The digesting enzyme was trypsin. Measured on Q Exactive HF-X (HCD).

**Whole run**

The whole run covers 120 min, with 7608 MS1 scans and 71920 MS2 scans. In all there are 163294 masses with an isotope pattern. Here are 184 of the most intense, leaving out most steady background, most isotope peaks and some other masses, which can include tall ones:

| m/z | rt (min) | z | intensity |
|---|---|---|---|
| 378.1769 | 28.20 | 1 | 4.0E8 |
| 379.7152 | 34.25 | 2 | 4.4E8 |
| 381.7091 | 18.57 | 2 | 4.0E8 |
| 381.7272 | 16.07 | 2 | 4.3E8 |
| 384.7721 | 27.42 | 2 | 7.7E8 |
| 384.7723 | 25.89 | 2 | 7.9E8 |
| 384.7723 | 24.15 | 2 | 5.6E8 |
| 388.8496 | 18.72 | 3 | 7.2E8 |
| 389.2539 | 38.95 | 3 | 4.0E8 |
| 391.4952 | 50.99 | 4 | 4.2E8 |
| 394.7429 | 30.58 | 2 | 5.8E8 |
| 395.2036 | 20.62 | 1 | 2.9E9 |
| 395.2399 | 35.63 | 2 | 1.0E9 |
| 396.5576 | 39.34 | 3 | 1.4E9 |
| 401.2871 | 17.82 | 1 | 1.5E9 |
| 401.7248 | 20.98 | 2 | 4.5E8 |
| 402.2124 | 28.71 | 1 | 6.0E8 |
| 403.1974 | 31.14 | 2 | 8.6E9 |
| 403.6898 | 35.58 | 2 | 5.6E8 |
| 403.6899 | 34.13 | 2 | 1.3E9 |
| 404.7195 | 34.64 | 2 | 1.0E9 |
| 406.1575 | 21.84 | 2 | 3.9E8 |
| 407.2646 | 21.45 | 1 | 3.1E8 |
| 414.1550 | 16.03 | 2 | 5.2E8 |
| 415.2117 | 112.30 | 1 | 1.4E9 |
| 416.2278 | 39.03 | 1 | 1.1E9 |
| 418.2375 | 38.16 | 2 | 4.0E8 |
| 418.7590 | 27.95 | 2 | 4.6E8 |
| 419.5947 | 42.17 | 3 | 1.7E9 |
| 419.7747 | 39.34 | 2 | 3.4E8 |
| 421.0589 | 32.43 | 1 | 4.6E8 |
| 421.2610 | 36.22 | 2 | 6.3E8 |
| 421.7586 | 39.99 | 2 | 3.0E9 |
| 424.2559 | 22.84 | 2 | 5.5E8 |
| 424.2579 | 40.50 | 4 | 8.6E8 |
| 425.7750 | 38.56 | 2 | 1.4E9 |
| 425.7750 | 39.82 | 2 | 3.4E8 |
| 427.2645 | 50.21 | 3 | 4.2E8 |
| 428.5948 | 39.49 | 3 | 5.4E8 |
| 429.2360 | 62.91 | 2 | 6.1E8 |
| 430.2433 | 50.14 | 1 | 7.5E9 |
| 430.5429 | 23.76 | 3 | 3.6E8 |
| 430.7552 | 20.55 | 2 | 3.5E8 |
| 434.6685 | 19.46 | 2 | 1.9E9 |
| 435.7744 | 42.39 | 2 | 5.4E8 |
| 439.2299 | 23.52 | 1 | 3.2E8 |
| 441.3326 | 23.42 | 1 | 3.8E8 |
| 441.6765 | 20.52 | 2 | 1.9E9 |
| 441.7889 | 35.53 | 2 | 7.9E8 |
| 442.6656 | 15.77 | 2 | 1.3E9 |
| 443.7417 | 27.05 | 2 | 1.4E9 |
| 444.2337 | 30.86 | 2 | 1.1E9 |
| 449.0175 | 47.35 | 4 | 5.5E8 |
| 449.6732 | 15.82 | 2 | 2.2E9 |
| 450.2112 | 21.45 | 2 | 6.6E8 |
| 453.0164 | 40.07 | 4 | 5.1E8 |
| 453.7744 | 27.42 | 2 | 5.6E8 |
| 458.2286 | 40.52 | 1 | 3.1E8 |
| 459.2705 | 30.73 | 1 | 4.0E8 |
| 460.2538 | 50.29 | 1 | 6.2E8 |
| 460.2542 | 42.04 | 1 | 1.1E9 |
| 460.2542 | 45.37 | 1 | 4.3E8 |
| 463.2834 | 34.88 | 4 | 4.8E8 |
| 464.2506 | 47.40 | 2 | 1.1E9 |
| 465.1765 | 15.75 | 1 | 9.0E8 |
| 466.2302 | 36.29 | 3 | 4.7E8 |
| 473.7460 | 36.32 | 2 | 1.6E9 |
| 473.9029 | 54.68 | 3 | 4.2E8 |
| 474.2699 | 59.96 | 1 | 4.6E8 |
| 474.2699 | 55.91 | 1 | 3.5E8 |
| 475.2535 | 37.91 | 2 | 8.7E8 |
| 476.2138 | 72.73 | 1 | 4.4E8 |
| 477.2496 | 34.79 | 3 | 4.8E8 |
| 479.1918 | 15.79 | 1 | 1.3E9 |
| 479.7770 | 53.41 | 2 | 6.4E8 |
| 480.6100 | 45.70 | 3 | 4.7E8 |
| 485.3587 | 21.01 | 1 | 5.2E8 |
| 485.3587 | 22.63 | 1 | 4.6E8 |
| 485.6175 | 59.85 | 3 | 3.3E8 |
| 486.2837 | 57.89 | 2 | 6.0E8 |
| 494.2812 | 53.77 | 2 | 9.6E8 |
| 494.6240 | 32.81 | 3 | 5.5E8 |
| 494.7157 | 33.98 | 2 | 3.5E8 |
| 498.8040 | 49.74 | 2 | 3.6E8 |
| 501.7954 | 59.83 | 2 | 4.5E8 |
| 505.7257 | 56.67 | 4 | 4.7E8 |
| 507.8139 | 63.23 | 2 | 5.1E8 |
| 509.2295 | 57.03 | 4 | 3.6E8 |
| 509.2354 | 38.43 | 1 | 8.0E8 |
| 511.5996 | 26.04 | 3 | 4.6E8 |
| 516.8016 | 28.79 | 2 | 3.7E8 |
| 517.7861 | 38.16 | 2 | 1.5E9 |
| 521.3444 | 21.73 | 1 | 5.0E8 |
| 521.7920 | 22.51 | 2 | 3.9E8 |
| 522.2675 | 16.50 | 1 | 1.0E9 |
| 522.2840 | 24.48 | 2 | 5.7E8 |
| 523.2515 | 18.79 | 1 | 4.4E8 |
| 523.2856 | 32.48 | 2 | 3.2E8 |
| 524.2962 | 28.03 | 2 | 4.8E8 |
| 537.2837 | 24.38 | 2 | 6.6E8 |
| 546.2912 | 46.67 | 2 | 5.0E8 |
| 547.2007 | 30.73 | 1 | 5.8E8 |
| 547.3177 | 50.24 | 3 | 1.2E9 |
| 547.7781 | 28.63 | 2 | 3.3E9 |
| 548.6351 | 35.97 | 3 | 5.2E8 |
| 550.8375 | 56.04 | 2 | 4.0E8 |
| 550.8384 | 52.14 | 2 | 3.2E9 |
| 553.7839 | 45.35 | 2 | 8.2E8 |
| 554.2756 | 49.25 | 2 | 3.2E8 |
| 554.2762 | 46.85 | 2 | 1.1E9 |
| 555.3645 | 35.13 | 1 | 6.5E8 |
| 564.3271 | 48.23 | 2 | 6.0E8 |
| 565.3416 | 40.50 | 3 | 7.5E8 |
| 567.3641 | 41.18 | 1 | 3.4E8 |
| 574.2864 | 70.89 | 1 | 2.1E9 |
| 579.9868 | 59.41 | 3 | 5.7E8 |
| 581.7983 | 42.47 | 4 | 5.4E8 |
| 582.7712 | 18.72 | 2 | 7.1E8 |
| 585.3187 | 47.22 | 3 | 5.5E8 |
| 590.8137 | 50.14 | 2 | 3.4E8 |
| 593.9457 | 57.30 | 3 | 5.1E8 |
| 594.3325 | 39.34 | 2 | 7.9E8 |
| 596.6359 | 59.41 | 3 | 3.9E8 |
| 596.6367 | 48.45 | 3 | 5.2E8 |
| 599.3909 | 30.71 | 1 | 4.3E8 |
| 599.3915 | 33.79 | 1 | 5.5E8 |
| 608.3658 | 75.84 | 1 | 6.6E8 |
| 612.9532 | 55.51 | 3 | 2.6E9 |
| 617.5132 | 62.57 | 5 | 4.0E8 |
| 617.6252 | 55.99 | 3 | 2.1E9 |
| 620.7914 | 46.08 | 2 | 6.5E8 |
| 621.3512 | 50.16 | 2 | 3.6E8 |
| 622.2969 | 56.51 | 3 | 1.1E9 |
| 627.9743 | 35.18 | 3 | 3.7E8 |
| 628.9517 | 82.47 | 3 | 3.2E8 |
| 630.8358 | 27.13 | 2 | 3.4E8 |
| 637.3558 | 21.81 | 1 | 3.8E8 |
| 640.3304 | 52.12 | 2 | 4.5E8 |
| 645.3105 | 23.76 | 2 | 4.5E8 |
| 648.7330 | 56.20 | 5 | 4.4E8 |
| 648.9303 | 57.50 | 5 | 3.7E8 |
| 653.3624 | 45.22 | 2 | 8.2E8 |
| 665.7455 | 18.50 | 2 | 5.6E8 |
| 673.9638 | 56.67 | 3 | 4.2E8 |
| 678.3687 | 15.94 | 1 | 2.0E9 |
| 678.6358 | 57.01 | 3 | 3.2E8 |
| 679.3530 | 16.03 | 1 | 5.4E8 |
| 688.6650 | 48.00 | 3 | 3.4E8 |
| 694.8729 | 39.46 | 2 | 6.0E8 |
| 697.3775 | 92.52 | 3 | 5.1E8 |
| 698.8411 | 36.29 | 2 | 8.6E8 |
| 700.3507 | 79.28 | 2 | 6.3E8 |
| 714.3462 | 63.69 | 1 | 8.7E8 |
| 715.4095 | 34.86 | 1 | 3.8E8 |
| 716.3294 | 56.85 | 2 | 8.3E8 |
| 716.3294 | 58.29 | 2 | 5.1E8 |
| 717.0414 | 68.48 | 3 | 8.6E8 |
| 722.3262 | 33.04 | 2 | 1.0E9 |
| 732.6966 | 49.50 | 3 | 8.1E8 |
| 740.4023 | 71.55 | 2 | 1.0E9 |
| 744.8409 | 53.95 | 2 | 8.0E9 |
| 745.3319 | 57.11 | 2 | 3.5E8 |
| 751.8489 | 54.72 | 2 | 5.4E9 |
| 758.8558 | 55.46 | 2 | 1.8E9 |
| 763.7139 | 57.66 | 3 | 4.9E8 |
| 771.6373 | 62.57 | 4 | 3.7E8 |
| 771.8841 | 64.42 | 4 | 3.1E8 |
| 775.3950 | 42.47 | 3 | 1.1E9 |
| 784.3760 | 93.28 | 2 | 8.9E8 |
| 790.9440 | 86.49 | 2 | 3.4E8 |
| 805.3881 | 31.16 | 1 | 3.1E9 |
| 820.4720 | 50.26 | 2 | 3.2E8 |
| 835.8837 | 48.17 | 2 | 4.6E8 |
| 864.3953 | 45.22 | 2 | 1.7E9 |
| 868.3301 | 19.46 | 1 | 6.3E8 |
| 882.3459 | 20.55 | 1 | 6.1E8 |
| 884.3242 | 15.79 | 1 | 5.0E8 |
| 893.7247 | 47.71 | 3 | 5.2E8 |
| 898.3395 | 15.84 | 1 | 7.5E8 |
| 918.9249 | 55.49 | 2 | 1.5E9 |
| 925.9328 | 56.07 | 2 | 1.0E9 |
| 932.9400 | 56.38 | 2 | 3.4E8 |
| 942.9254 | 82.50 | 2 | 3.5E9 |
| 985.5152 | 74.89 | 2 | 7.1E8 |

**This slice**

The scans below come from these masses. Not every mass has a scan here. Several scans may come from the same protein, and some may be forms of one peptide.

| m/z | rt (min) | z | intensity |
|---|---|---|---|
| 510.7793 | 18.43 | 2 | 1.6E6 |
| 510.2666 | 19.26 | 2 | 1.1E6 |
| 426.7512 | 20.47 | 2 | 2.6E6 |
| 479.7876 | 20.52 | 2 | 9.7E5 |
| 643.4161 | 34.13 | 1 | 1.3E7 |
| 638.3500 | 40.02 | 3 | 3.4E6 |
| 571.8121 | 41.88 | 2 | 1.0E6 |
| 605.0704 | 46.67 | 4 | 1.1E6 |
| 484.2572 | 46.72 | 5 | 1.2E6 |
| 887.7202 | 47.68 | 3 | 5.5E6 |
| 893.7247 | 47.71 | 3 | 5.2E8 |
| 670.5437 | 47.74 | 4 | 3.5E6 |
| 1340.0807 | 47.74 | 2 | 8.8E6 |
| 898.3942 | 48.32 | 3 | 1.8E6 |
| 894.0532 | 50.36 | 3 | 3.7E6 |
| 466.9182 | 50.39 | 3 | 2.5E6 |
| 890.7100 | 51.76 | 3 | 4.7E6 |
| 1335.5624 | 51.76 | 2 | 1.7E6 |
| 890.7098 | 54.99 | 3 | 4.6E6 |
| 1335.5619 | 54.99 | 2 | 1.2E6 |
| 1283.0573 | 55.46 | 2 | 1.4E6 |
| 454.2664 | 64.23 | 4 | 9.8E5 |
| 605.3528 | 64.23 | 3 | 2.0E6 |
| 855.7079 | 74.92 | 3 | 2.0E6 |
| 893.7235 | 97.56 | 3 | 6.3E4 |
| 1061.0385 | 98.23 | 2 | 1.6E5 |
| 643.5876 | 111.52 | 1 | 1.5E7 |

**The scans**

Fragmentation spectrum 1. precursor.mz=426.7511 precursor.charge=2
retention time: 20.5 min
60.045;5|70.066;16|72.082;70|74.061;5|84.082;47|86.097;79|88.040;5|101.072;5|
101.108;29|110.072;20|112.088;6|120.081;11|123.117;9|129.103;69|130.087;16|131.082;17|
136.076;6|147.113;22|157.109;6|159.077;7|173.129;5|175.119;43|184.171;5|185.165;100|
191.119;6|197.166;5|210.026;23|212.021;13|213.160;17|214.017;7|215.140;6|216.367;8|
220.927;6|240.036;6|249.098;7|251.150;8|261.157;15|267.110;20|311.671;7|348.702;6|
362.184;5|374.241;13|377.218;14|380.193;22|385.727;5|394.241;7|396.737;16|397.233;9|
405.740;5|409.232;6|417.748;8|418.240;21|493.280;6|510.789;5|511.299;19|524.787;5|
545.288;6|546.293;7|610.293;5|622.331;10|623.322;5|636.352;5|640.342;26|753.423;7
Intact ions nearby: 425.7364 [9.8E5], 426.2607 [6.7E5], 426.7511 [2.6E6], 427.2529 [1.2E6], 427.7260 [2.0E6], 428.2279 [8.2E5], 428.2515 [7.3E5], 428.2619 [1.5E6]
Potential peptides:
1) VIQ[Deamidated]HLNK (near certain)
Fragment assignments: a2 at 185.165, immonium L/I at 86.097, immonium V at 72.082, y1-H2O at 129.103, immonium K-NH3 at 84.082, immonium K at 101.108, y5 at 640.342, int IQ[Deamidated]H at 380.193, y1 at 147.113, precursor-NH3++ at 418.240, immonium H at 110.072, int Q[Deamidated]H at 267.110, y4 at 511.299, b2 at 213.160, y1-NH3 at 130.087, y2 at 261.157, y6++ at 377.218, y3 at 374.241, int HL at 251.150, precursor-H2O++ at 417.748, y6 at 753.423, int IQ[Deamidated]HL at 493.280, y5-NH3 at 623.322

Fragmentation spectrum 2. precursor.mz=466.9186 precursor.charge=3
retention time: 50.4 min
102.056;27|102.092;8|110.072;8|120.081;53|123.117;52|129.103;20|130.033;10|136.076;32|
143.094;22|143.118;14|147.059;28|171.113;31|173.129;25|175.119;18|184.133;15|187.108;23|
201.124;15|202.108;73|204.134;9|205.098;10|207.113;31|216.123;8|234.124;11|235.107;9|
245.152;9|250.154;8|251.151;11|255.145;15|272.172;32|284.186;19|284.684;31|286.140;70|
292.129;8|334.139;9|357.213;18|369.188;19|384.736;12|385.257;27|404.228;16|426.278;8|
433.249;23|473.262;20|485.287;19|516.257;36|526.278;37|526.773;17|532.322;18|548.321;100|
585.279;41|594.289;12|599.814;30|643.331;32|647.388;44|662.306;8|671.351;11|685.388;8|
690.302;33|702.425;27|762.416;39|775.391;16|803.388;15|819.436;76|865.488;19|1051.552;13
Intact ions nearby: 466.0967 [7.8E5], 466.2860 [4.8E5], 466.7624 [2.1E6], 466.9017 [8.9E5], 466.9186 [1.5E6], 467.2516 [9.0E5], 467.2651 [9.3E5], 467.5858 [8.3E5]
Potential peptides:
1) ISFGEYGLKATGR (near certain)
Fragment assignments: immonium F at 120.081, y10++ at 526.278, immonium Y at 136.076, y12++ at 643.331, y11++ at 599.814, y7 at 702.425, immonium E at 102.056, a2 at 173.129, y8++ at 433.249, y8 at 865.488, y1 at 175.119, y5 at 532.322, y4 at 404.228, b2 at 201.124, y10 at 1051.552, int FGE at 334.139, int SFG at 292.129
Likely interfering peptide: LGDVYIPR, charge 2, m/z 466.76; its peaks: b2 at 171.113, y2 at 272.172, b3 at 286.140, y3 at 385.257, y4 at 548.321, y5 at 647.388, y6 at 762.416, y7 at 819.436

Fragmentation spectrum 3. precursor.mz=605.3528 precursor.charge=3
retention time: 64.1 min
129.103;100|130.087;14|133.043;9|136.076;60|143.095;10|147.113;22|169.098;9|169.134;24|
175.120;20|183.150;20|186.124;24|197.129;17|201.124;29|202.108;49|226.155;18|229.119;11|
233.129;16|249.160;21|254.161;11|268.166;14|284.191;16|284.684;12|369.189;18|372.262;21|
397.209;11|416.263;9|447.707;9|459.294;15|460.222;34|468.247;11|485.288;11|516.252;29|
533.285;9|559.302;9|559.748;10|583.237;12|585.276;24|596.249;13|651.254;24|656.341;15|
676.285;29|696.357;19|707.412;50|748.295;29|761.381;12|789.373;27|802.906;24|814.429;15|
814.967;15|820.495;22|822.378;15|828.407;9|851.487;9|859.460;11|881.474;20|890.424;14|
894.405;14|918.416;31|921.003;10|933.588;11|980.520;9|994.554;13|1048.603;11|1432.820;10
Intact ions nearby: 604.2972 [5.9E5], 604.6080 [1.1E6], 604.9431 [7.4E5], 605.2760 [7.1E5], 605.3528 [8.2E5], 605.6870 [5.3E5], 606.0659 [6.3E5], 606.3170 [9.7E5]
Potential peptides:
1) GKPVAEAIDLLTFSPKK (near certain)
Fragment assignments: y1-H2O at 129.103, y6 at 707.412, b2 at 186.124, y1 at 147.113, y7 at 820.495, y3 at 372.262, b9 at 881.474, y15++ at 814.967, y4 at 459.294, y1-NH3 at 130.087, int PVA at 268.166, b10 at 994.554, int PVAE at 397.209, int PVAEA at 468.247, y9 at 1048.603, y8 at 933.588, y13 at 1432.820, b2-NH3 at 169.098

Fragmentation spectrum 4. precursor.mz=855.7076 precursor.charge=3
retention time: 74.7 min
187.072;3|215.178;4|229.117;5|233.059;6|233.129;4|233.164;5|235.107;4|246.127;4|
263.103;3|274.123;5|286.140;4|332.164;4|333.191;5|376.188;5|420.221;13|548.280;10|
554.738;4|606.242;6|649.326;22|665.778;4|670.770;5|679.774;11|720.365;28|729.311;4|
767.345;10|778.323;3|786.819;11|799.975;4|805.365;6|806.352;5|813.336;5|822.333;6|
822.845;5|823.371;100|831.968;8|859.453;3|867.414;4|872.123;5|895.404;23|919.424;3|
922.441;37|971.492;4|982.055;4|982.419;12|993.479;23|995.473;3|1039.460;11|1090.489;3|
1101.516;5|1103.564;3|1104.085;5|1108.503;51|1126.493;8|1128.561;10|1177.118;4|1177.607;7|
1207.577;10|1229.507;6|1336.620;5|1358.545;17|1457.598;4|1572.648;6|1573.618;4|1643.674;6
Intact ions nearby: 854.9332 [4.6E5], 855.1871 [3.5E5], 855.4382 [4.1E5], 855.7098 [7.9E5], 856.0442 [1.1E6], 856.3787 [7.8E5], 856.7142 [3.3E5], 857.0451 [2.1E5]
Potential peptides:
1) AGYRDGFGASGSCEVDAVCATQSGTR (near certain)
Fragment assignments: y8 at 823.371, y11 at 1108.503, y9 at 922.441, y7 at 720.365, y10 at 993.479, b9 at 895.404, y6 at 649.326, b14 at 1358.545, y4 at 420.221, b11 at 1039.460, b16++ at 786.819, b14++ at 679.774, y5 at 548.280, y12 at 1207.577, b7 at 767.345, b12 at 1126.493, b13-H2O++ at 606.242, b17++ at 822.333, b17 at 1643.674, b16 at 1572.648, b13 at 1229.507, int CE at 233.059, y8-H2O at 805.365, b8-H2O at 806.352, int EV at 229.117, b14-H2O++ at 670.770, y13 at 1336.620, y3 at 333.191, b17-H2O++ at 813.336, b3-H2O at 274.123, b15 at 1457.598, a9 at 867.414, b12-H2O++ at 554.738, int VDA at 286.140, b15++ at 729.311, y11-H2O at 1090.489, int DA at 187.072

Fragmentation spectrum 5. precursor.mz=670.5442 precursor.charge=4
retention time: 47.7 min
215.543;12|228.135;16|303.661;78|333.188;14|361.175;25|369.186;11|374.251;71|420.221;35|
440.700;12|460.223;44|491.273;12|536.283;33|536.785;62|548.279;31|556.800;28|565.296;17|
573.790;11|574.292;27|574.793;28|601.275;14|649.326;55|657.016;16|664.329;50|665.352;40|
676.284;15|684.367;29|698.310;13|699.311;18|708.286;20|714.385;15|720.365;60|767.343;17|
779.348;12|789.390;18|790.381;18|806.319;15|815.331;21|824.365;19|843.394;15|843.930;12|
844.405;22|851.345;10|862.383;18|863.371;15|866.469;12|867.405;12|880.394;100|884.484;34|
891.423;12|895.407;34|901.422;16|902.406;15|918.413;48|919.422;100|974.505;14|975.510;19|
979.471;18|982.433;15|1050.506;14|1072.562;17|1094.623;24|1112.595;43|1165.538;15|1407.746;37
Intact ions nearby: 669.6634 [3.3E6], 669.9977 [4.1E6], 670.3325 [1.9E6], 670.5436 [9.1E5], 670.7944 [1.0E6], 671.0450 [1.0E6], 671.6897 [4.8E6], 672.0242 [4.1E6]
Compared with scan 4, the neutral mass is about 114.05 Da heavier. The peaks in common include scan 4's b7, b9, y3, y4, y5, y6 and y7.
Potential peptides:
1) AGYRDGFGASGSC[Carbamidomethyl]EVDAVC[Carbamidomethyl]ATQSGTR (near certain)
Fragment assignments: y8 at 880.394, y7 at 720.365, y6 at 649.326, y4 at 420.221, b9 at 895.407, y5 at 548.279, b16++ at 815.331, b14++ at 708.286, b8 at 824.365, y8-H2O at 862.383, y9 at 979.471, b7 at 767.343, y11 at 1165.538, y8-NH3 at 863.371, b16-H2O++ at 806.319, b10 at 982.433, y3 at 333.188, y10 at 1050.506, y8++ at 440.700, a9 at 867.405

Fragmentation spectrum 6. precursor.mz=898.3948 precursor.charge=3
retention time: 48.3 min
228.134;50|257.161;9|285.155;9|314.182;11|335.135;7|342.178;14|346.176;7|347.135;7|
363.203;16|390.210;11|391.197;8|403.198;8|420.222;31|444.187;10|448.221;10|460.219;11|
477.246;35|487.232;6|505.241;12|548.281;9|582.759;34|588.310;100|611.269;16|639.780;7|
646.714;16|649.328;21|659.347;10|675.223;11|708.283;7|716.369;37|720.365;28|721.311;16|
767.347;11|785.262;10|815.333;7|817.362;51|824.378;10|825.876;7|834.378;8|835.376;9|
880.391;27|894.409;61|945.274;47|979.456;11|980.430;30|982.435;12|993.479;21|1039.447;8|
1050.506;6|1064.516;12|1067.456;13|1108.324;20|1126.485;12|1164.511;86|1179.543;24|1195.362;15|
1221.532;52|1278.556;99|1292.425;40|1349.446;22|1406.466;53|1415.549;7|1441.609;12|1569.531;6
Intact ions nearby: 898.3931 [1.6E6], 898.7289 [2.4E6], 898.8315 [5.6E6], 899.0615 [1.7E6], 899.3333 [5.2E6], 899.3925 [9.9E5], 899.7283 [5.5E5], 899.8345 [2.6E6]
Compared with scan 5, the neutral mass is about 14.01 Da heavier. Recurring here: that scan's b14++, y4, y5, y6, y7, y8, y9 and y10. Shifted by that mass: that scan's y11 to 1179.543.
Potential peptides:
1) AGYRDGFGASGSC[Carbamidomethyl]EVD[Methyl]AVC[Carbamidomethyl]ATQSGTR (likely)
2) AGYRDGFGASGSC[Carbamidomethyl]EVDAVC[Carbamidomethyl]ATQSGTR[Methyl] (long shot)
Fragment assignments, taking the likeliest candidate: y4 at 420.222, y7 at 720.365, y8 at 880.391, y11 at 1179.543, y6 at 649.328, b12 at 1126.485, b10 at 982.435, y9 at 979.456, b7 at 767.347, b8 at 824.378, y5 at 548.281, y4-NH3 at 403.198, b11 at 1039.447, b14++ at 708.283, b14 at 1415.549, y10 at 1050.506

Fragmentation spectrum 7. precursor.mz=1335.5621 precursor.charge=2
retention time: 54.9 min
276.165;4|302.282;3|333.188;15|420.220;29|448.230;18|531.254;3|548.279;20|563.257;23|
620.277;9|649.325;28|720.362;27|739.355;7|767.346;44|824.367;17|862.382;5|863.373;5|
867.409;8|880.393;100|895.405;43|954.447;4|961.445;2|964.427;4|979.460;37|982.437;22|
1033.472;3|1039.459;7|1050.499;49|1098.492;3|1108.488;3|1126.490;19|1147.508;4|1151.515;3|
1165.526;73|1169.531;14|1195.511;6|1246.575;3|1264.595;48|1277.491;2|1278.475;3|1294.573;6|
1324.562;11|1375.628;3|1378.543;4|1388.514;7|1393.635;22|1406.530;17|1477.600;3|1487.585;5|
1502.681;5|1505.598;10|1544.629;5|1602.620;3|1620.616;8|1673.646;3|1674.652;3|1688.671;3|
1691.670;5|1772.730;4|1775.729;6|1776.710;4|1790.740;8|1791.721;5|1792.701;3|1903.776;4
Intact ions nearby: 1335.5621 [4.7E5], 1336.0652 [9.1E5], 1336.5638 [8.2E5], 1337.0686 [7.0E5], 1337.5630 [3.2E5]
Compared with scan 5, this peptide measures about 9.04 Da lighter. Recurring here: scan 5's y4, y5, y6, y7, y8, y9, y10 and y11.
Potential peptides:
1) AGYRDGFGASGSC[Trioxidation]EVDAVC[Carbamidomethyl]ATQSGTR (very likely)
Fragment assignments: y8 at 880.393, y11 at 1165.526, y10 at 1050.499, y12 at 1264.595, b7 at 767.346, b9 at 895.405, y9 at 979.460, y4 at 420.220, y6 at 649.325, y7 at 720.362, b5 at 563.257, b10 at 982.437, y13 at 1393.635, y5 at 548.279, b12 at 1126.490, b4 at 448.230, b14 at 1406.530, b8 at 824.367, y3 at 333.188, b15 at 1505.598, b6 at 620.277, a9 at 867.409, b18 at 1790.740, b16 at 1620.616, b11 at 1039.459, b14-H2O at 1388.514, a7 at 739.355, y17 at 1775.729, y8-NH3 at 863.373, y14 at 1544.629, b17 at 1691.670, y8-H2O at 862.382, b15-H2O at 1487.585, b18-H2O at 1772.730, y11-H2O at 1147.508, y19 at 1903.776, b10-H2O at 964.427, y2 at 276.165, a10 at 954.447, y13-H2O at 1375.628, b16-H2O at 1602.620, a12 at 1098.492, y5-NH3 at 531.254, b12-H2O at 1108.488, b17-H2O isotope at 1674.652, y12-H2O at 1246.575, y16 at 1688.671, b17-H2O at 1673.646, y10-NH3 at 1033.472, a15 at 1477.600, y9-H2O at 961.445, b13 at 1277.491

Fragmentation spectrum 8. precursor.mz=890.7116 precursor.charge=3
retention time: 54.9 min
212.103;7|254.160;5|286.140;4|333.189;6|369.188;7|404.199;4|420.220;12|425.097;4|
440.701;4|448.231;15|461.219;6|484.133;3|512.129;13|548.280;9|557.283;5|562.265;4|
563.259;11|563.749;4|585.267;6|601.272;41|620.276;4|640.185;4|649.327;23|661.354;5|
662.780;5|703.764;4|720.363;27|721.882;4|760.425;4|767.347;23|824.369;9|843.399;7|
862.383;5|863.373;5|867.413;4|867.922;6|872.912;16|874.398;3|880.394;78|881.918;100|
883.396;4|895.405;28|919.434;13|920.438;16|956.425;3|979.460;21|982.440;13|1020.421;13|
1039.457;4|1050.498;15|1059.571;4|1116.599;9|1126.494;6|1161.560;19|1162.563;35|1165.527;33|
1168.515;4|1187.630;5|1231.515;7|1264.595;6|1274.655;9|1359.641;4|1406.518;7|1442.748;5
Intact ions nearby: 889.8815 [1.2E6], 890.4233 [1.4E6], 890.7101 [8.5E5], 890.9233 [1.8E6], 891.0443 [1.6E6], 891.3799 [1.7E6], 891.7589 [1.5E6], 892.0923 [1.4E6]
The same neutral mass as scan 7, at another charge and at about the same time. Recurring here: scan 7's y5, y6, y7, y8, y9, y10, y11 and y12.
Potential peptides:
1) AGYRDGFGASGSC[Trioxidation]EVDAVC[Carbamidomethyl]ATQSGTR (very likely)
Fragment assignments: y8 at 880.394, y11 at 1165.527, b9 at 895.405, y7 at 720.363, y6 at 649.327, b7 at 767.347, y9 at 979.460, y10 at 1050.498, b4 at 448.231, b10 at 982.440, y4 at 420.220, b5 at 563.259, b8 at 824.369, y5 at 548.280, b14 at 1406.518, y12 at 1264.595, y3 at 333.189, b12 at 1126.494, y8-H2O at 862.383, y8-NH3 at 863.373, b6 at 620.276, a9 at 867.413, y8++ at 440.701, b11 at 1039.457, int VDA at 286.140, b14++ at 703.764, b12++ at 563.749, int GSC[Trioxidation]E at 425.097

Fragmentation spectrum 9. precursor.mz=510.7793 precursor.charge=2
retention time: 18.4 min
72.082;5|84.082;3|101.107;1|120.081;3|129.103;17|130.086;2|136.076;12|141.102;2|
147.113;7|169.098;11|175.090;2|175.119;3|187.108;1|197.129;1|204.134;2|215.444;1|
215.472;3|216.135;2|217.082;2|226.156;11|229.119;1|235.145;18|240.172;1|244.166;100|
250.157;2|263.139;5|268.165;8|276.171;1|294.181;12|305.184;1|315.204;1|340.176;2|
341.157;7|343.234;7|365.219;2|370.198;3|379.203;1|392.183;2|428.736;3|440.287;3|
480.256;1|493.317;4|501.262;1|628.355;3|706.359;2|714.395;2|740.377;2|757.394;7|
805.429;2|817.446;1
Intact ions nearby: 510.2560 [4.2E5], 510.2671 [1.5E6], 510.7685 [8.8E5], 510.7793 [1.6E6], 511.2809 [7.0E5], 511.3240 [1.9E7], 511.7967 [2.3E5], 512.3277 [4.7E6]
Potential peptides:
1) SKVC[Propionamide]QVTGK (toss-up)
Fragment assignments: y1-H2O at 129.103, y1 at 147.113, immonium V at 72.082, immonium K-NH3 at 84.082, b2 at 216.135, y6 at 706.359, y7 at 805.429, y2 at 204.134, y1-NH3 at 130.086, immonium K at 101.107, b3 at 315.204, y2-NH3 at 187.108, y3 at 305.184

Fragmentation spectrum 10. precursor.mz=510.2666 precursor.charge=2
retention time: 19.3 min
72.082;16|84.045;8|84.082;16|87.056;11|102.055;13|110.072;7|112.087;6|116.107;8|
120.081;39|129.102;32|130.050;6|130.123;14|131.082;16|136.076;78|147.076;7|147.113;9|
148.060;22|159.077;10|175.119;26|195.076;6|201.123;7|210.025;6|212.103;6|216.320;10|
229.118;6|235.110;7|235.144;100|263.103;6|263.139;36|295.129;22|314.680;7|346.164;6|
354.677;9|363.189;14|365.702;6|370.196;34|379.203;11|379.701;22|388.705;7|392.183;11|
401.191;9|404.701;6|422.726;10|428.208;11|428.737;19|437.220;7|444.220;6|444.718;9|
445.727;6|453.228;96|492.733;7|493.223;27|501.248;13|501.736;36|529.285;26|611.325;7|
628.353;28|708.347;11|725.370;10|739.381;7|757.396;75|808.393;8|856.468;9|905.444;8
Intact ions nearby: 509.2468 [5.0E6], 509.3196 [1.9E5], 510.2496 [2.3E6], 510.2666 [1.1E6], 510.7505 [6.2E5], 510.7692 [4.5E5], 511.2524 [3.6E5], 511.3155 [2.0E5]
Potential peptides: unknown

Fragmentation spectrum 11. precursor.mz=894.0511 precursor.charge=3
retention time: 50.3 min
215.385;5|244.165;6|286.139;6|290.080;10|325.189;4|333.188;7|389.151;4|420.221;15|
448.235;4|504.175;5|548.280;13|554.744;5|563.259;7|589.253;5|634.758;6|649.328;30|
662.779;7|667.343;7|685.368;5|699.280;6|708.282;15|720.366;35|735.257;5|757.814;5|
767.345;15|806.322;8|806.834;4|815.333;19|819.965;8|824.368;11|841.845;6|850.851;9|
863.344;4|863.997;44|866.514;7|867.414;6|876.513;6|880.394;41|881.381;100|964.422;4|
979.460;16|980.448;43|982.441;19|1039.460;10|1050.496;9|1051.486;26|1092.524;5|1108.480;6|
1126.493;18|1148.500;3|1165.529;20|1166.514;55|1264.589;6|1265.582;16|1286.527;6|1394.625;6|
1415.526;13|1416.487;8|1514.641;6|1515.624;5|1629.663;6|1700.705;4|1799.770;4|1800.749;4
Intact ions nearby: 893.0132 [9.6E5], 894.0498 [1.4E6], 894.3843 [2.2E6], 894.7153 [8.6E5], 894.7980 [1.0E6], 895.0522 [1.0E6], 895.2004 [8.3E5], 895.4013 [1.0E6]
Potential peptides: no confident match

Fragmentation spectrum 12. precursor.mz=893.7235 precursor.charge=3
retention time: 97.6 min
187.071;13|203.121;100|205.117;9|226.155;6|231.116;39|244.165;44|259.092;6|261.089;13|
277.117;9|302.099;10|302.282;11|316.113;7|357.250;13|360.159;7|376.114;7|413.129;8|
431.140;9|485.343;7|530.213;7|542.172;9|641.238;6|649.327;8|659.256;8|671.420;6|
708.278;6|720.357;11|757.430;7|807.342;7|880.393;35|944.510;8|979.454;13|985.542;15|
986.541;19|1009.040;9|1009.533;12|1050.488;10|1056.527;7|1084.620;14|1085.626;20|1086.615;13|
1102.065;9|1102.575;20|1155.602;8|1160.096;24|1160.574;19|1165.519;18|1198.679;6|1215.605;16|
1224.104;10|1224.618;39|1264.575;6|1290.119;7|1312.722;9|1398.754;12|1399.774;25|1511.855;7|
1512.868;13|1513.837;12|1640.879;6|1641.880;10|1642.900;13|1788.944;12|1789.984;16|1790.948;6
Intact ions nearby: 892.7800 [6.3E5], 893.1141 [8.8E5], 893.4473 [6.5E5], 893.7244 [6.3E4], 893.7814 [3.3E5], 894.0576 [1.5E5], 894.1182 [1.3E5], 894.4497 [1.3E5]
The same neutral mass as scan 5, at another charge, but 50 min later. Recurring here: scan 5's b14++, y6, y7, y8, y9, y10 and y11.
Potential peptides:
1) AGYRDGFGASGSC[Carbamidomethyl]EVDAVC[Carbamidomethyl]ATQSGTR (very likely)
Fragment assignments: y8 at 880.393, y11 at 1165.519, y9 at 979.454, y7 at 720.357, y10 at 1050.488, y6 at 649.327, b8-NH3 at 807.342, y12 at 1264.575, b14++ at 708.278
Likely interfering peptide: VMEDGEEVFELSNIVNEAWKLPK, charge 3, m/z 892.78; its peaks: b2 at 231.116, y2 at 244.165, b3 at 360.159, y4 at 485.343, y5 at 671.420, y8 at 985.542, y12 at 1398.754, y14 at 1640.879

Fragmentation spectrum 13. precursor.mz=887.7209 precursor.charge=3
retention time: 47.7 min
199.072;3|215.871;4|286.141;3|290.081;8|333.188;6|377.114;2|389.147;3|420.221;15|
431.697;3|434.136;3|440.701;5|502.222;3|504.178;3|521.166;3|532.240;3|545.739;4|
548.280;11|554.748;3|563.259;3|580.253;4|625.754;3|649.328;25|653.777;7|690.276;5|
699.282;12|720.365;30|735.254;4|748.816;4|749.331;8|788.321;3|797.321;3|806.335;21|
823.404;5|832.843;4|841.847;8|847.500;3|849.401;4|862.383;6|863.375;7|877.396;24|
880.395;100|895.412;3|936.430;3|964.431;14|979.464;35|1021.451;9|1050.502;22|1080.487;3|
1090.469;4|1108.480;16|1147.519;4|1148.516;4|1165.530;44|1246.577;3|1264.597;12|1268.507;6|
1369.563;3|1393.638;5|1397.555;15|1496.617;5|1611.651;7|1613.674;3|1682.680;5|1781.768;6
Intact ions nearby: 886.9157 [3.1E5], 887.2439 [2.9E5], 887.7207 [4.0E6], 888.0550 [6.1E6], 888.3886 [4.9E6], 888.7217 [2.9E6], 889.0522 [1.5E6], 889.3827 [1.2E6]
Relative to scan 5, the neutral mass is about 18.01 Da lighter. Recurring here: scan 5's y5, y6, y7, y8, y8++, y9, y10 and y11. Moved by the same mass, divided by the ion's charge: scan 5's b7 to 749.331, b9 to 877.396, b10 to 964.431, b14++ to 699.282, b16++ to 806.335.
Potential peptides:
1) AGYRD[Dehydrated]GFGASGSC[Carbamidomethyl]EVDAVC[Carbamidomethyl]ATQSGTR (likely)
2) AGYRDGFGAS[Dehydrated]GSC[Carbamidomethyl]EVDAVC[Carbamidomethyl]ATQSGTR (long shot)
Fragment assignments, taking the likeliest candidate: y8 at 880.395, y11 at 1165.530, y9 at 979.464, y7 at 720.365, y6 at 649.328, b9 at 877.396, y10 at 1050.502, b16++ at 806.335, b12 at 1108.480, b14 at 1397.555, y4 at 420.221, b10 at 964.431, y12 at 1264.597, b14++ at 699.282, y5 at 548.280, b11 at 1021.451, b7 at 749.331, int C[Carbamidomethyl]E at 290.081, b17++ at 841.847, y8-NH3 at 863.375, b16 at 1611.651, y8-H2O at 862.383, b18 at 1781.768, b13 at 1268.507, y3 at 333.188, y8++ at 440.701, y13 at 1393.638, b14-H2O++ at 690.276, b15 at 1496.617, b17 at 1682.680, a9 at 849.401, b12-H2O at 1090.469, y11-H2O isotope at 1148.516, y11-H2O at 1147.519, b17-H2O++ at 832.843, b15++ at 748.816, b12-H2O++ at 545.739, b13-H2O++ at 625.754, b16-H2O++ at 797.321, int VDA at 286.141, b11-H2O++ at 502.222, int C[Carbamidomethyl]EV at 389.147, int C[Carbamidomethyl]EVD at 504.178, b12++ at 554.748, y12-H2O at 1246.577, a10 at 936.430, int GSC[Carbamidomethyl]E at 434.136, a12 at 1080.487, a14 at 1369.563, y8-H2O++ at 431.697, int SC[Carbamidomethyl]E at 377.114

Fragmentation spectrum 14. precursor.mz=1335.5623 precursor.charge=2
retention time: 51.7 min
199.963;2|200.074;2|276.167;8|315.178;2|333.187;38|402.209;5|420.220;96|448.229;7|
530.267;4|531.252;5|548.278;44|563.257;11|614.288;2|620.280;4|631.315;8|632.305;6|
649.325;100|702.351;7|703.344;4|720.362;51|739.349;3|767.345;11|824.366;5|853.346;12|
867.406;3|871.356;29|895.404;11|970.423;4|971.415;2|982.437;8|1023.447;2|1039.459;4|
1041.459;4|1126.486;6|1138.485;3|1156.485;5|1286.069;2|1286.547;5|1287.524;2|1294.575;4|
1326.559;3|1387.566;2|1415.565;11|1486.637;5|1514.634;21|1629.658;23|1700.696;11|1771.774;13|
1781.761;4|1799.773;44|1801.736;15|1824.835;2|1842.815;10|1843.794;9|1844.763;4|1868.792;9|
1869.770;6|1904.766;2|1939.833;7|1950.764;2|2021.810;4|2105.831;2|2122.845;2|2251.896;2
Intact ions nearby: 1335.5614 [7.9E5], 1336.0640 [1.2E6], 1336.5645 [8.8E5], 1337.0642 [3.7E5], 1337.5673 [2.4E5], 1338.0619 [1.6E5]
The same precursor as scan 7, but 3 min earlier. A modification may sit on another residue here, which would move the fragments between the two sites. Recurring here: scan 7's b11, b12, y2, y3, y4, y5, y6 and y7.
Potential peptides:
1) AGYRDGFGASGSC[Carbamidomethyl]EVDAVC[Trioxidation]ATQSGTR (very likely)
Fragment assignments: y6 at 649.325, y4 at 420.220, y7 at 720.362, y5 at 548.278, b18 at 1799.773, y3 at 333.187, y8 at 871.356, b16 at 1629.658, b15 at 1514.634, a18 at 1771.774, y8-H2O at 853.346, b9 at 895.404, b14 at 1415.565, b5 at 563.257, b7 at 767.345, b17 at 1700.696, y6-H2O at 631.315, b10 at 982.437, y2 at 276.167, b4 at 448.229, y7-H2O at 702.351, y6-NH3 at 632.305, b12 at 1126.486, a15 at 1486.637, y4-H2O at 402.209, b8 at 824.366, y5-NH3 at 531.252, y11 at 1156.485, y10 at 1041.459, b18-H2O at 1781.761, y9 at 970.423, y5-H2O at 530.267, b20 at 2021.810, b6 at 620.280, b11 at 1039.459, precursor-H2O++ at 1326.559, y11-H2O at 1138.485, a7 at 739.349, a9 at 867.406, a14 at 1387.566, y10-H2O at 1023.447, y3-H2O at 315.178, b19 at 1950.764, b21 at 2122.845, b21-NH3 at 2105.831

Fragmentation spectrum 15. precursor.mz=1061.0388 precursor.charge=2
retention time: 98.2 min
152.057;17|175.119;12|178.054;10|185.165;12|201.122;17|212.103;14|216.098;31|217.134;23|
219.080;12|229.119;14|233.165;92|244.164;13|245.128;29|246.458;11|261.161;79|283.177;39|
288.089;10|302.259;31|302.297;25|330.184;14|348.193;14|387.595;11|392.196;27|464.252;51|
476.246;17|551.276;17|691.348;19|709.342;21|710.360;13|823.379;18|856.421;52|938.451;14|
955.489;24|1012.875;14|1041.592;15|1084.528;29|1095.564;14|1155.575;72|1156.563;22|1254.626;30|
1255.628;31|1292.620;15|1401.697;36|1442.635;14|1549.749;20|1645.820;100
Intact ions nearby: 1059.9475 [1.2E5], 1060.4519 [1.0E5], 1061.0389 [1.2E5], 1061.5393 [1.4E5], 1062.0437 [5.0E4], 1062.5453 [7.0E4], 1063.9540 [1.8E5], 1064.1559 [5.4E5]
Potential peptides:
1) FLSQPFFVAEVFTGSPGKY (near certain)
From: ATP synthase subunit beta, chloroplastic (atpB, D1J7B4)
Fragment assignments: y15 at 1645.820, a2 at 233.165, b2 at 261.161, y11 at 1155.575, y8 at 856.421, y4 at 464.252, int PGK at 283.177, y13 at 1401.697, y12 isotope at 1255.628, int SQ at 216.098, y12 at 1254.626, y10 at 1084.528, int PF at 245.128, int PFF at 392.196, y9 at 955.489, int PF-CO at 217.134, y7 at 709.342, y7-H2O at 691.348, y5 at 551.276, int LS at 201.122, b4 at 476.246, b3 at 348.193, int EV at 229.119, y9-NH3 at 938.451, b3-H2O at 330.184

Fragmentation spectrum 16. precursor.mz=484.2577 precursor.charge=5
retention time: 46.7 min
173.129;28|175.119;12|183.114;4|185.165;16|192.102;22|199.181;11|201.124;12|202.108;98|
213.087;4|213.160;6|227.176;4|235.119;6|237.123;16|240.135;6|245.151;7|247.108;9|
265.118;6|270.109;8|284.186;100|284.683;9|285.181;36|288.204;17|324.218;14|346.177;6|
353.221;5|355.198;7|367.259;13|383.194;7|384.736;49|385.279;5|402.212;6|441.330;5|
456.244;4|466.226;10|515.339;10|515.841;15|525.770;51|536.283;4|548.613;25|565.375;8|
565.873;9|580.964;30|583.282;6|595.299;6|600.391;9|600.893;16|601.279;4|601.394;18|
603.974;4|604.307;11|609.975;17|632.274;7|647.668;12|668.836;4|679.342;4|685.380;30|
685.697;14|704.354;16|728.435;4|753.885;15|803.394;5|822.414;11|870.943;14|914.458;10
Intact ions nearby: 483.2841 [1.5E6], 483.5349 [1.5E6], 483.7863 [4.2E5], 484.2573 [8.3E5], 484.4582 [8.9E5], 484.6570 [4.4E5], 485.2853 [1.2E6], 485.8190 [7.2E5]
Potential peptides:
1) YTVLISPHVNKDARDQYEIR (near certain)
Fragment assignments: y8++ at 525.770, y14+++ at 580.964, y13+++ at 548.613, y2 at 288.204, y15+++ at 609.975, y11++ at 704.354, a2 at 237.123, y12++ at 753.885, y14++ at 870.943, y16+++ at 647.668, y1 at 175.119, y13++ at 822.414, y15++ at 914.458, b2-H2O at 247.108, b3-H2O at 346.177, b2 at 265.118, y9++ at 583.282

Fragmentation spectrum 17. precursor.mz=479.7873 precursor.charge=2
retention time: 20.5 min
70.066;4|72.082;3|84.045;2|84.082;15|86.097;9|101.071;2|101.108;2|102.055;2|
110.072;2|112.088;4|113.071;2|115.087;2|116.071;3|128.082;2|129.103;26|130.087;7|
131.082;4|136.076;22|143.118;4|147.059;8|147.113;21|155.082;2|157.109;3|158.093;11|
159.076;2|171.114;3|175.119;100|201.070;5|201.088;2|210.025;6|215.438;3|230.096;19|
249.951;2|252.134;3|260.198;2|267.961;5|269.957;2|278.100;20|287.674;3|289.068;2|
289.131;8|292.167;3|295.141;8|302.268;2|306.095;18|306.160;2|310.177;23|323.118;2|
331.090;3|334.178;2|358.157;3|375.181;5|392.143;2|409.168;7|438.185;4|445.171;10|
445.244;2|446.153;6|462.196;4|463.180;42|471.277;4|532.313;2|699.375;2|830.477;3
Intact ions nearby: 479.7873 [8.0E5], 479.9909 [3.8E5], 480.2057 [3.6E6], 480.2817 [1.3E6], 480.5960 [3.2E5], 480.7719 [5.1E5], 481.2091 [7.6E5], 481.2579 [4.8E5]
Potential peptides:
1) KGLQASNIK (very likely)
Fragment assignments: y1-H2O at 129.103, y1 at 147.113, immonium K-NH3 at 84.082, immonium L/I at 86.097, y1-NH3 at 130.087, precursor-NH3++ at 471.277, y8 at 830.477, y2 at 260.198, a1 at 101.108, b7 at 699.375, y5 at 532.313, immonium Q-NH3 at 84.045, immonium Q at 101.071

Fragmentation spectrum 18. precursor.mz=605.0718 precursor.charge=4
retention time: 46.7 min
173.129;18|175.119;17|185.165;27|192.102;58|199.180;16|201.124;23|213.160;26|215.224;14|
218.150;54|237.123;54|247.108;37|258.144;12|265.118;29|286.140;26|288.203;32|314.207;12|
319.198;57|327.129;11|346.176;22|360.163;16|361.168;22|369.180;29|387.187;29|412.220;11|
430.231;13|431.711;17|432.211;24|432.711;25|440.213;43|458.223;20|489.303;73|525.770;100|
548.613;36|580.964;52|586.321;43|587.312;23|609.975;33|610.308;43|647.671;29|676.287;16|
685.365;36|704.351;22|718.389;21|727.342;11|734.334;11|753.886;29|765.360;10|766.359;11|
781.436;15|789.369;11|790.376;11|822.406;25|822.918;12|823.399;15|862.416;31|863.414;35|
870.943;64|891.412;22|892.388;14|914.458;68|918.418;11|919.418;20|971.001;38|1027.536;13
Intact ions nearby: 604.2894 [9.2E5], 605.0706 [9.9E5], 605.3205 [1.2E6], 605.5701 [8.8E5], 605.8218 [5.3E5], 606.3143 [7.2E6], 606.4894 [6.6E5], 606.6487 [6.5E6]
The same neutral mass as scan 16, in a different charge state and at about the same time. Recurring here: scan 16's y11++, y12++, y13+++, y14++, y14+++, y15++, y15+++ and y16+++.
Potential peptides:
1) YTVLISPHVNKDARDQYEIR (near certain)
Fragment assignments: y8++ at 525.770, y15++ at 914.458, y14++ at 870.943, a2 at 237.123, y14+++ at 580.964, y15+++ isotope at 610.308, y16++ at 971.001, b2-H2O at 247.108, y13+++ at 548.613, y17+++ at 685.365, y15+++ at 609.975, y2 at 288.203, y12++ at 753.886, b2 at 265.118, y16+++ at 647.671, int VL-CO at 185.165, int VL at 213.160, int TV at 201.124, b3-H2O at 346.176, y11++ at 704.351, y18+++ at 718.389, int TV-CO at 173.129, y1 at 175.119, y6 at 823.399, y17++ at 1027.536, int TVL at 314.207

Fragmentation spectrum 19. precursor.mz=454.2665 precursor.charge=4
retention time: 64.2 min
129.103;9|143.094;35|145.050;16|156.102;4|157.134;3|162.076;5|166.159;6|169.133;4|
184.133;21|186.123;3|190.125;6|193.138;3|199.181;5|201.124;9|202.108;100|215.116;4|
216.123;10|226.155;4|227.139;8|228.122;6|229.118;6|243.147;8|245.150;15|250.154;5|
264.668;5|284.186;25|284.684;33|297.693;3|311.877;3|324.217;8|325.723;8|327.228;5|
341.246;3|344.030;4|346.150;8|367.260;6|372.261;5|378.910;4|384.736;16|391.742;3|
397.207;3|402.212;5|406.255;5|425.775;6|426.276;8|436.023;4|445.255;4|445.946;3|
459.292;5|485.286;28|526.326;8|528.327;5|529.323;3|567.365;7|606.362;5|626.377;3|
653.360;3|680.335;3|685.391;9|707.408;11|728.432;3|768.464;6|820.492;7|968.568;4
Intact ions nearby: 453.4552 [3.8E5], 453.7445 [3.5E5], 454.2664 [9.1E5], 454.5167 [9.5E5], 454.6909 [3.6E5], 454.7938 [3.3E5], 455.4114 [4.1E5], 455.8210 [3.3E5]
Same neutral mass as scan 3, at another charge and at about the same time. The peaks in common include that scan's b2, y3, y4, y6 and y7.
Potential peptides:
1) GKPVAEAIDLLTFSPKK (very likely)
Fragment assignments: y6 at 707.408, y1-H2O at 129.103, y7 at 820.492, y3 at 372.261, y4 at 459.292, y5 at 606.362, b7 at 653.360, b2 at 186.123

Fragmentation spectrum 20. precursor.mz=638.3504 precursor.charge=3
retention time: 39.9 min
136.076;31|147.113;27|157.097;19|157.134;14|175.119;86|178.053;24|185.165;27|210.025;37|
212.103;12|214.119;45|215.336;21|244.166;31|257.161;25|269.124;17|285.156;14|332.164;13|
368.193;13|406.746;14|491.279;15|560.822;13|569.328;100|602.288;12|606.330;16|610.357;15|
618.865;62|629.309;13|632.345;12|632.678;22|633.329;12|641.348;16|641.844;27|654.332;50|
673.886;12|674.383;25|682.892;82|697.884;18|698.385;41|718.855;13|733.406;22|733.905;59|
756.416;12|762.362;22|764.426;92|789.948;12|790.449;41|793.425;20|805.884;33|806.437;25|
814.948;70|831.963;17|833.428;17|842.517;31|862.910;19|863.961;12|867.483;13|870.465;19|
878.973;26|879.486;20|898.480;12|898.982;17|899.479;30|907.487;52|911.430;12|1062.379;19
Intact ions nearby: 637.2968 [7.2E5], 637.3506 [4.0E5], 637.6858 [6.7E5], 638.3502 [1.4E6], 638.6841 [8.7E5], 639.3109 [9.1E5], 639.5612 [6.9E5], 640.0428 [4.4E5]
Potential peptides:
1) VGGATYQVPVEVRPERR (near certain)
Fragment assignments: y9++ at 569.328, y12++ at 764.426, y1 at 175.119, y11++ at 682.892, y13++ at 814.948, y10++ at 618.865, y16++ at 907.487, b3 at 214.119, immonium Y at 136.076, y16-NH3++ isotope at 899.479, y15++ at 878.973, y13-NH3++ at 806.437, y11-NH3++ at 674.383, a4 at 257.161, precursor-NH3+++ at 632.678, b2 at 157.097, y15-NH3++ at 870.465, y16-NH3++ at 898.982, b4 at 285.156, y6++ at 406.746, b5-H2O at 368.193, precursor-H2O+++ at 632.345, y11-H2O++ at 673.886, y16-H2O++ at 898.480

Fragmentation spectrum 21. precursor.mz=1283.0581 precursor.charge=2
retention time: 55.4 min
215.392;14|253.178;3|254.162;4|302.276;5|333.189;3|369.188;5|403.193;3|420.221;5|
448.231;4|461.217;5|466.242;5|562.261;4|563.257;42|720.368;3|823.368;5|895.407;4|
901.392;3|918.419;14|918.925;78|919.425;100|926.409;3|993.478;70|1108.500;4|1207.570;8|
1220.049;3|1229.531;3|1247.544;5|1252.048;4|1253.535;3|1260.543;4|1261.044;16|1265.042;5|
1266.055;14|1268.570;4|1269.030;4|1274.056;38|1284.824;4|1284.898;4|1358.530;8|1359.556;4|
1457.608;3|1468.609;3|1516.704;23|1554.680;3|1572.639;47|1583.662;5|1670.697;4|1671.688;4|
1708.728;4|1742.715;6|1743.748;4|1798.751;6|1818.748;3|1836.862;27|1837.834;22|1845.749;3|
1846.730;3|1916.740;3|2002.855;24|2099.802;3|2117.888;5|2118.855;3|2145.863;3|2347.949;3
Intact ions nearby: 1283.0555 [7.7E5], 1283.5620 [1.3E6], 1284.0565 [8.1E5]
Same neutral mass as scan 4, in a different charge state, but 19 min earlier. Shared peaks include scan 4's b16, y3, y4, y7, y8, y10, y11 and y12.
Potential peptides:
1) AGYRDGFGASGSCEVDAVCATQSGTR (near certain)
Fragment assignments: y10 at 993.478, b16 at 1572.639, b5 at 563.257, precursor-H2O++ at 1274.056, y21 at 2002.855, y12 at 1207.570, b14 at 1358.530, y19 at 1798.751, b18 at 1742.715, y8 at 823.368, y4 at 420.221, y25++ at 1247.544, y16 at 1583.662, y22 at 2117.888, y17 isotope at 1671.688, y11 at 1108.500, y17 at 1670.697, b4 at 448.231, b9 at 895.407, b19 at 1845.749, y4-NH3 at 403.193, b15 at 1457.608, y3 at 333.189, y7 at 720.368, b22 at 2145.863

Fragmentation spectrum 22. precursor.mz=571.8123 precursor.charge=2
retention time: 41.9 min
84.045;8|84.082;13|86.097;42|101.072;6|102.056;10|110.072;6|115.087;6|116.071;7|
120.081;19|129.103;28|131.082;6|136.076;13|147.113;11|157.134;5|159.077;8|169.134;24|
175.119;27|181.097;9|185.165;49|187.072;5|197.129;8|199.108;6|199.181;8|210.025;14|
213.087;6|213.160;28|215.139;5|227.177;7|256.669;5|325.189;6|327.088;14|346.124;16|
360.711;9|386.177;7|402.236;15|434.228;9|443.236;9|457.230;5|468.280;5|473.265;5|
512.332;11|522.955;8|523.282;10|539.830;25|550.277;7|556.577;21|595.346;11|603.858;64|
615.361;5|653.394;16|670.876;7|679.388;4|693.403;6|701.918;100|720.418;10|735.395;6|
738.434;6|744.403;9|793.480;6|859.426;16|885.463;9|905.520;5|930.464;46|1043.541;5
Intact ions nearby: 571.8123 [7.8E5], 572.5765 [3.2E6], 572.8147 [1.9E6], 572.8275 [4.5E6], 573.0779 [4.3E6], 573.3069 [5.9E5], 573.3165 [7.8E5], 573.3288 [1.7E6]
Potential peptides:
1) VLADENVNIR (near certain)
Fragment assignments: a2 at 185.165, y8 at 930.464, immonium L/I at 86.097, b2 at 213.160, y1 at 175.119, y7 at 859.426, immonium E at 102.056, y6 at 744.403, immonium E-H2O at 84.045, y5 at 615.361, y8-NH3++ at 457.230, y9 at 1043.541

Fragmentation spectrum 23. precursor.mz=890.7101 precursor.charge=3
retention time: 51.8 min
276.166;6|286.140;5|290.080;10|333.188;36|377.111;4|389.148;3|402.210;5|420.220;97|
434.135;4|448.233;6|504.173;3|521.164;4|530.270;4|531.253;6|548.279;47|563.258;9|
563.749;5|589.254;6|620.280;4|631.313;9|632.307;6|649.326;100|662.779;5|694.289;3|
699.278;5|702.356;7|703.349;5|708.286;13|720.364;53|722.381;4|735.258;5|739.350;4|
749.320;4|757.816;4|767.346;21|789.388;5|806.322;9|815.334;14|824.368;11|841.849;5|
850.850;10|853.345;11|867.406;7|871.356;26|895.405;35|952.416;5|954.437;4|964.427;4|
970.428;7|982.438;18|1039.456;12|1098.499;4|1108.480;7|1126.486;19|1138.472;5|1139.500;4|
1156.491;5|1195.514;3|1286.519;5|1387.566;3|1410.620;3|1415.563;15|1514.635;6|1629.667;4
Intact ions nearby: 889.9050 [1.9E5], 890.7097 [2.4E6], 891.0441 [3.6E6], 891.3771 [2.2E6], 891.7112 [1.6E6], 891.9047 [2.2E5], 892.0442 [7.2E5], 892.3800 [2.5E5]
Same neutral mass as scan 7, at another charge, but 3 min earlier. A modification may sit on another residue here, which would move the fragments between the two sites. Shared peaks include that scan's b11, b12, y2, y3, y4, y5, y6 and y7.
Potential peptides:
1) AGYRDGFGASGSC[Carbamidomethyl]EVDAVC[Trioxidation]ATQSGTR (very likely)
Fragment assignments: y6 at 649.326, y4 at 420.220, y7 at 720.364, y5 at 548.279, y3 at 333.188, b9 at 895.405, y8 at 871.356, b7 at 767.346, b12 at 1126.486, b10 at 982.438, b14 at 1415.563, b16++ at 815.334, b14++ at 708.286, b11 at 1039.456, y8-H2O at 853.345, b8 at 824.368, int C[Carbamidomethyl]E at 290.080, b17++ at 850.850, b16-H2O++ at 806.322, b5 at 563.258, y6-H2O at 631.313, a9 at 867.406, y9 at 970.428, b12-H2O at 1108.480, y7-H2O at 702.356, b4 at 448.233, b15 at 1514.635, y2 at 276.166, y5-NH3 at 531.253, b13 at 1286.519, y4-H2O at 402.210, int VDA at 286.140, b14-H2O++ at 699.278, b12++ at 563.749, y9-H2O at 952.416, y11-H2O at 1138.472, y11 at 1156.491, b17-H2O++ at 841.849, b15++ at 757.816, b6 at 620.280, a7 at 739.350, a12 at 1098.499, int GSC[Carbamidomethyl]E at 434.135, b16 at 1629.667, y5-H2O at 530.270, a10 at 954.437, int SC[Carbamidomethyl]E at 377.111, b10-H2O at 964.427, int C[Carbamidomethyl]EV at 389.148, a14 at 1387.566, int C[Carbamidomethyl]EVD at 504.173

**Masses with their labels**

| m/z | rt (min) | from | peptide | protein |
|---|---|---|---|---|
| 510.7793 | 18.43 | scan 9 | SKVC[Propionamide]QVTGK (only a guess) | - |
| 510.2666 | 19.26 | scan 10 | no label | - |
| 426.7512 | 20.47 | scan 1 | VIQ[Deamidated]HLNK | - |
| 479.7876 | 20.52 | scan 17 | KGLQASNIK | - |
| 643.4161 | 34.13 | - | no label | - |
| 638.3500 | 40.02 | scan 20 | VGGATYQVPVEVRPERR | - |
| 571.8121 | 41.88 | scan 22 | VLADENVNIR | - |
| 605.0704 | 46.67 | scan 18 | YTVLISPHVNKDARDQYEIR | - |
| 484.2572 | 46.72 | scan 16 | YTVLISPHVNKDARDQYEIR | - |
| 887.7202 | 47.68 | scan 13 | AGYRD[Dehydrated]GFGASGSC[Carbamidomethyl]EVDAVC[Carbamidomethyl]ATQSGTR (uncertain) | - |
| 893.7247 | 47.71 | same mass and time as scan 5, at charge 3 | AGYRDGFGASGSC[Carbamidomethyl]EVDAVC[Carbamidomethyl]ATQSGTR | - |
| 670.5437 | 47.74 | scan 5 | AGYRDGFGASGSC[Carbamidomethyl]EVDAVC[Carbamidomethyl]ATQSGTR | - |
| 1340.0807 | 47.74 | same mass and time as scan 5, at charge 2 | AGYRDGFGASGSC[Carbamidomethyl]EVDAVC[Carbamidomethyl]ATQSGTR | - |
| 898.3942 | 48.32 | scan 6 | AGYRDGFGASGSC[Carbamidomethyl]EVD[Methyl]AVC[Carbamidomethyl]ATQSGTR (site uncertain) | - |
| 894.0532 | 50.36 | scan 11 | no label | - |
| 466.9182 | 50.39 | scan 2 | ISFGEYGLKATGR | - |
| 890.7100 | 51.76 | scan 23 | AGYRDGFGASGSC[Carbamidomethyl]EVDAVC[Trioxidation]ATQSGTR | - |
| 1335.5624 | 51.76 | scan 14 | AGYRDGFGASGSC[Carbamidomethyl]EVDAVC[Trioxidation]ATQSGTR | - |
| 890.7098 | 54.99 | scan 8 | AGYRDGFGASGSC[Trioxidation]EVDAVC[Carbamidomethyl]ATQSGTR | - |
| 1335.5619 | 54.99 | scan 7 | AGYRDGFGASGSC[Trioxidation]EVDAVC[Carbamidomethyl]ATQSGTR | - |
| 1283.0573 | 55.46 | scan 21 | AGYRDGFGASGSCEVDAVCATQSGTR | - |
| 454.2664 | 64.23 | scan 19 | GKPVAEAIDLLTFSPKK | - |
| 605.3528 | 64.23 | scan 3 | GKPVAEAIDLLTFSPKK | - |
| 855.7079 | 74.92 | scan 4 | AGYRDGFGASGSCEVDAVCATQSGTR | - |
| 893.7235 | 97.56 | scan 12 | AGYRDGFGASGSC[Carbamidomethyl]EVDAVC[Carbamidomethyl]ATQSGTR | - |
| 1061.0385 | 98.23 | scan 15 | FLSQPFFVAEVFTGSPGKY | atpB |
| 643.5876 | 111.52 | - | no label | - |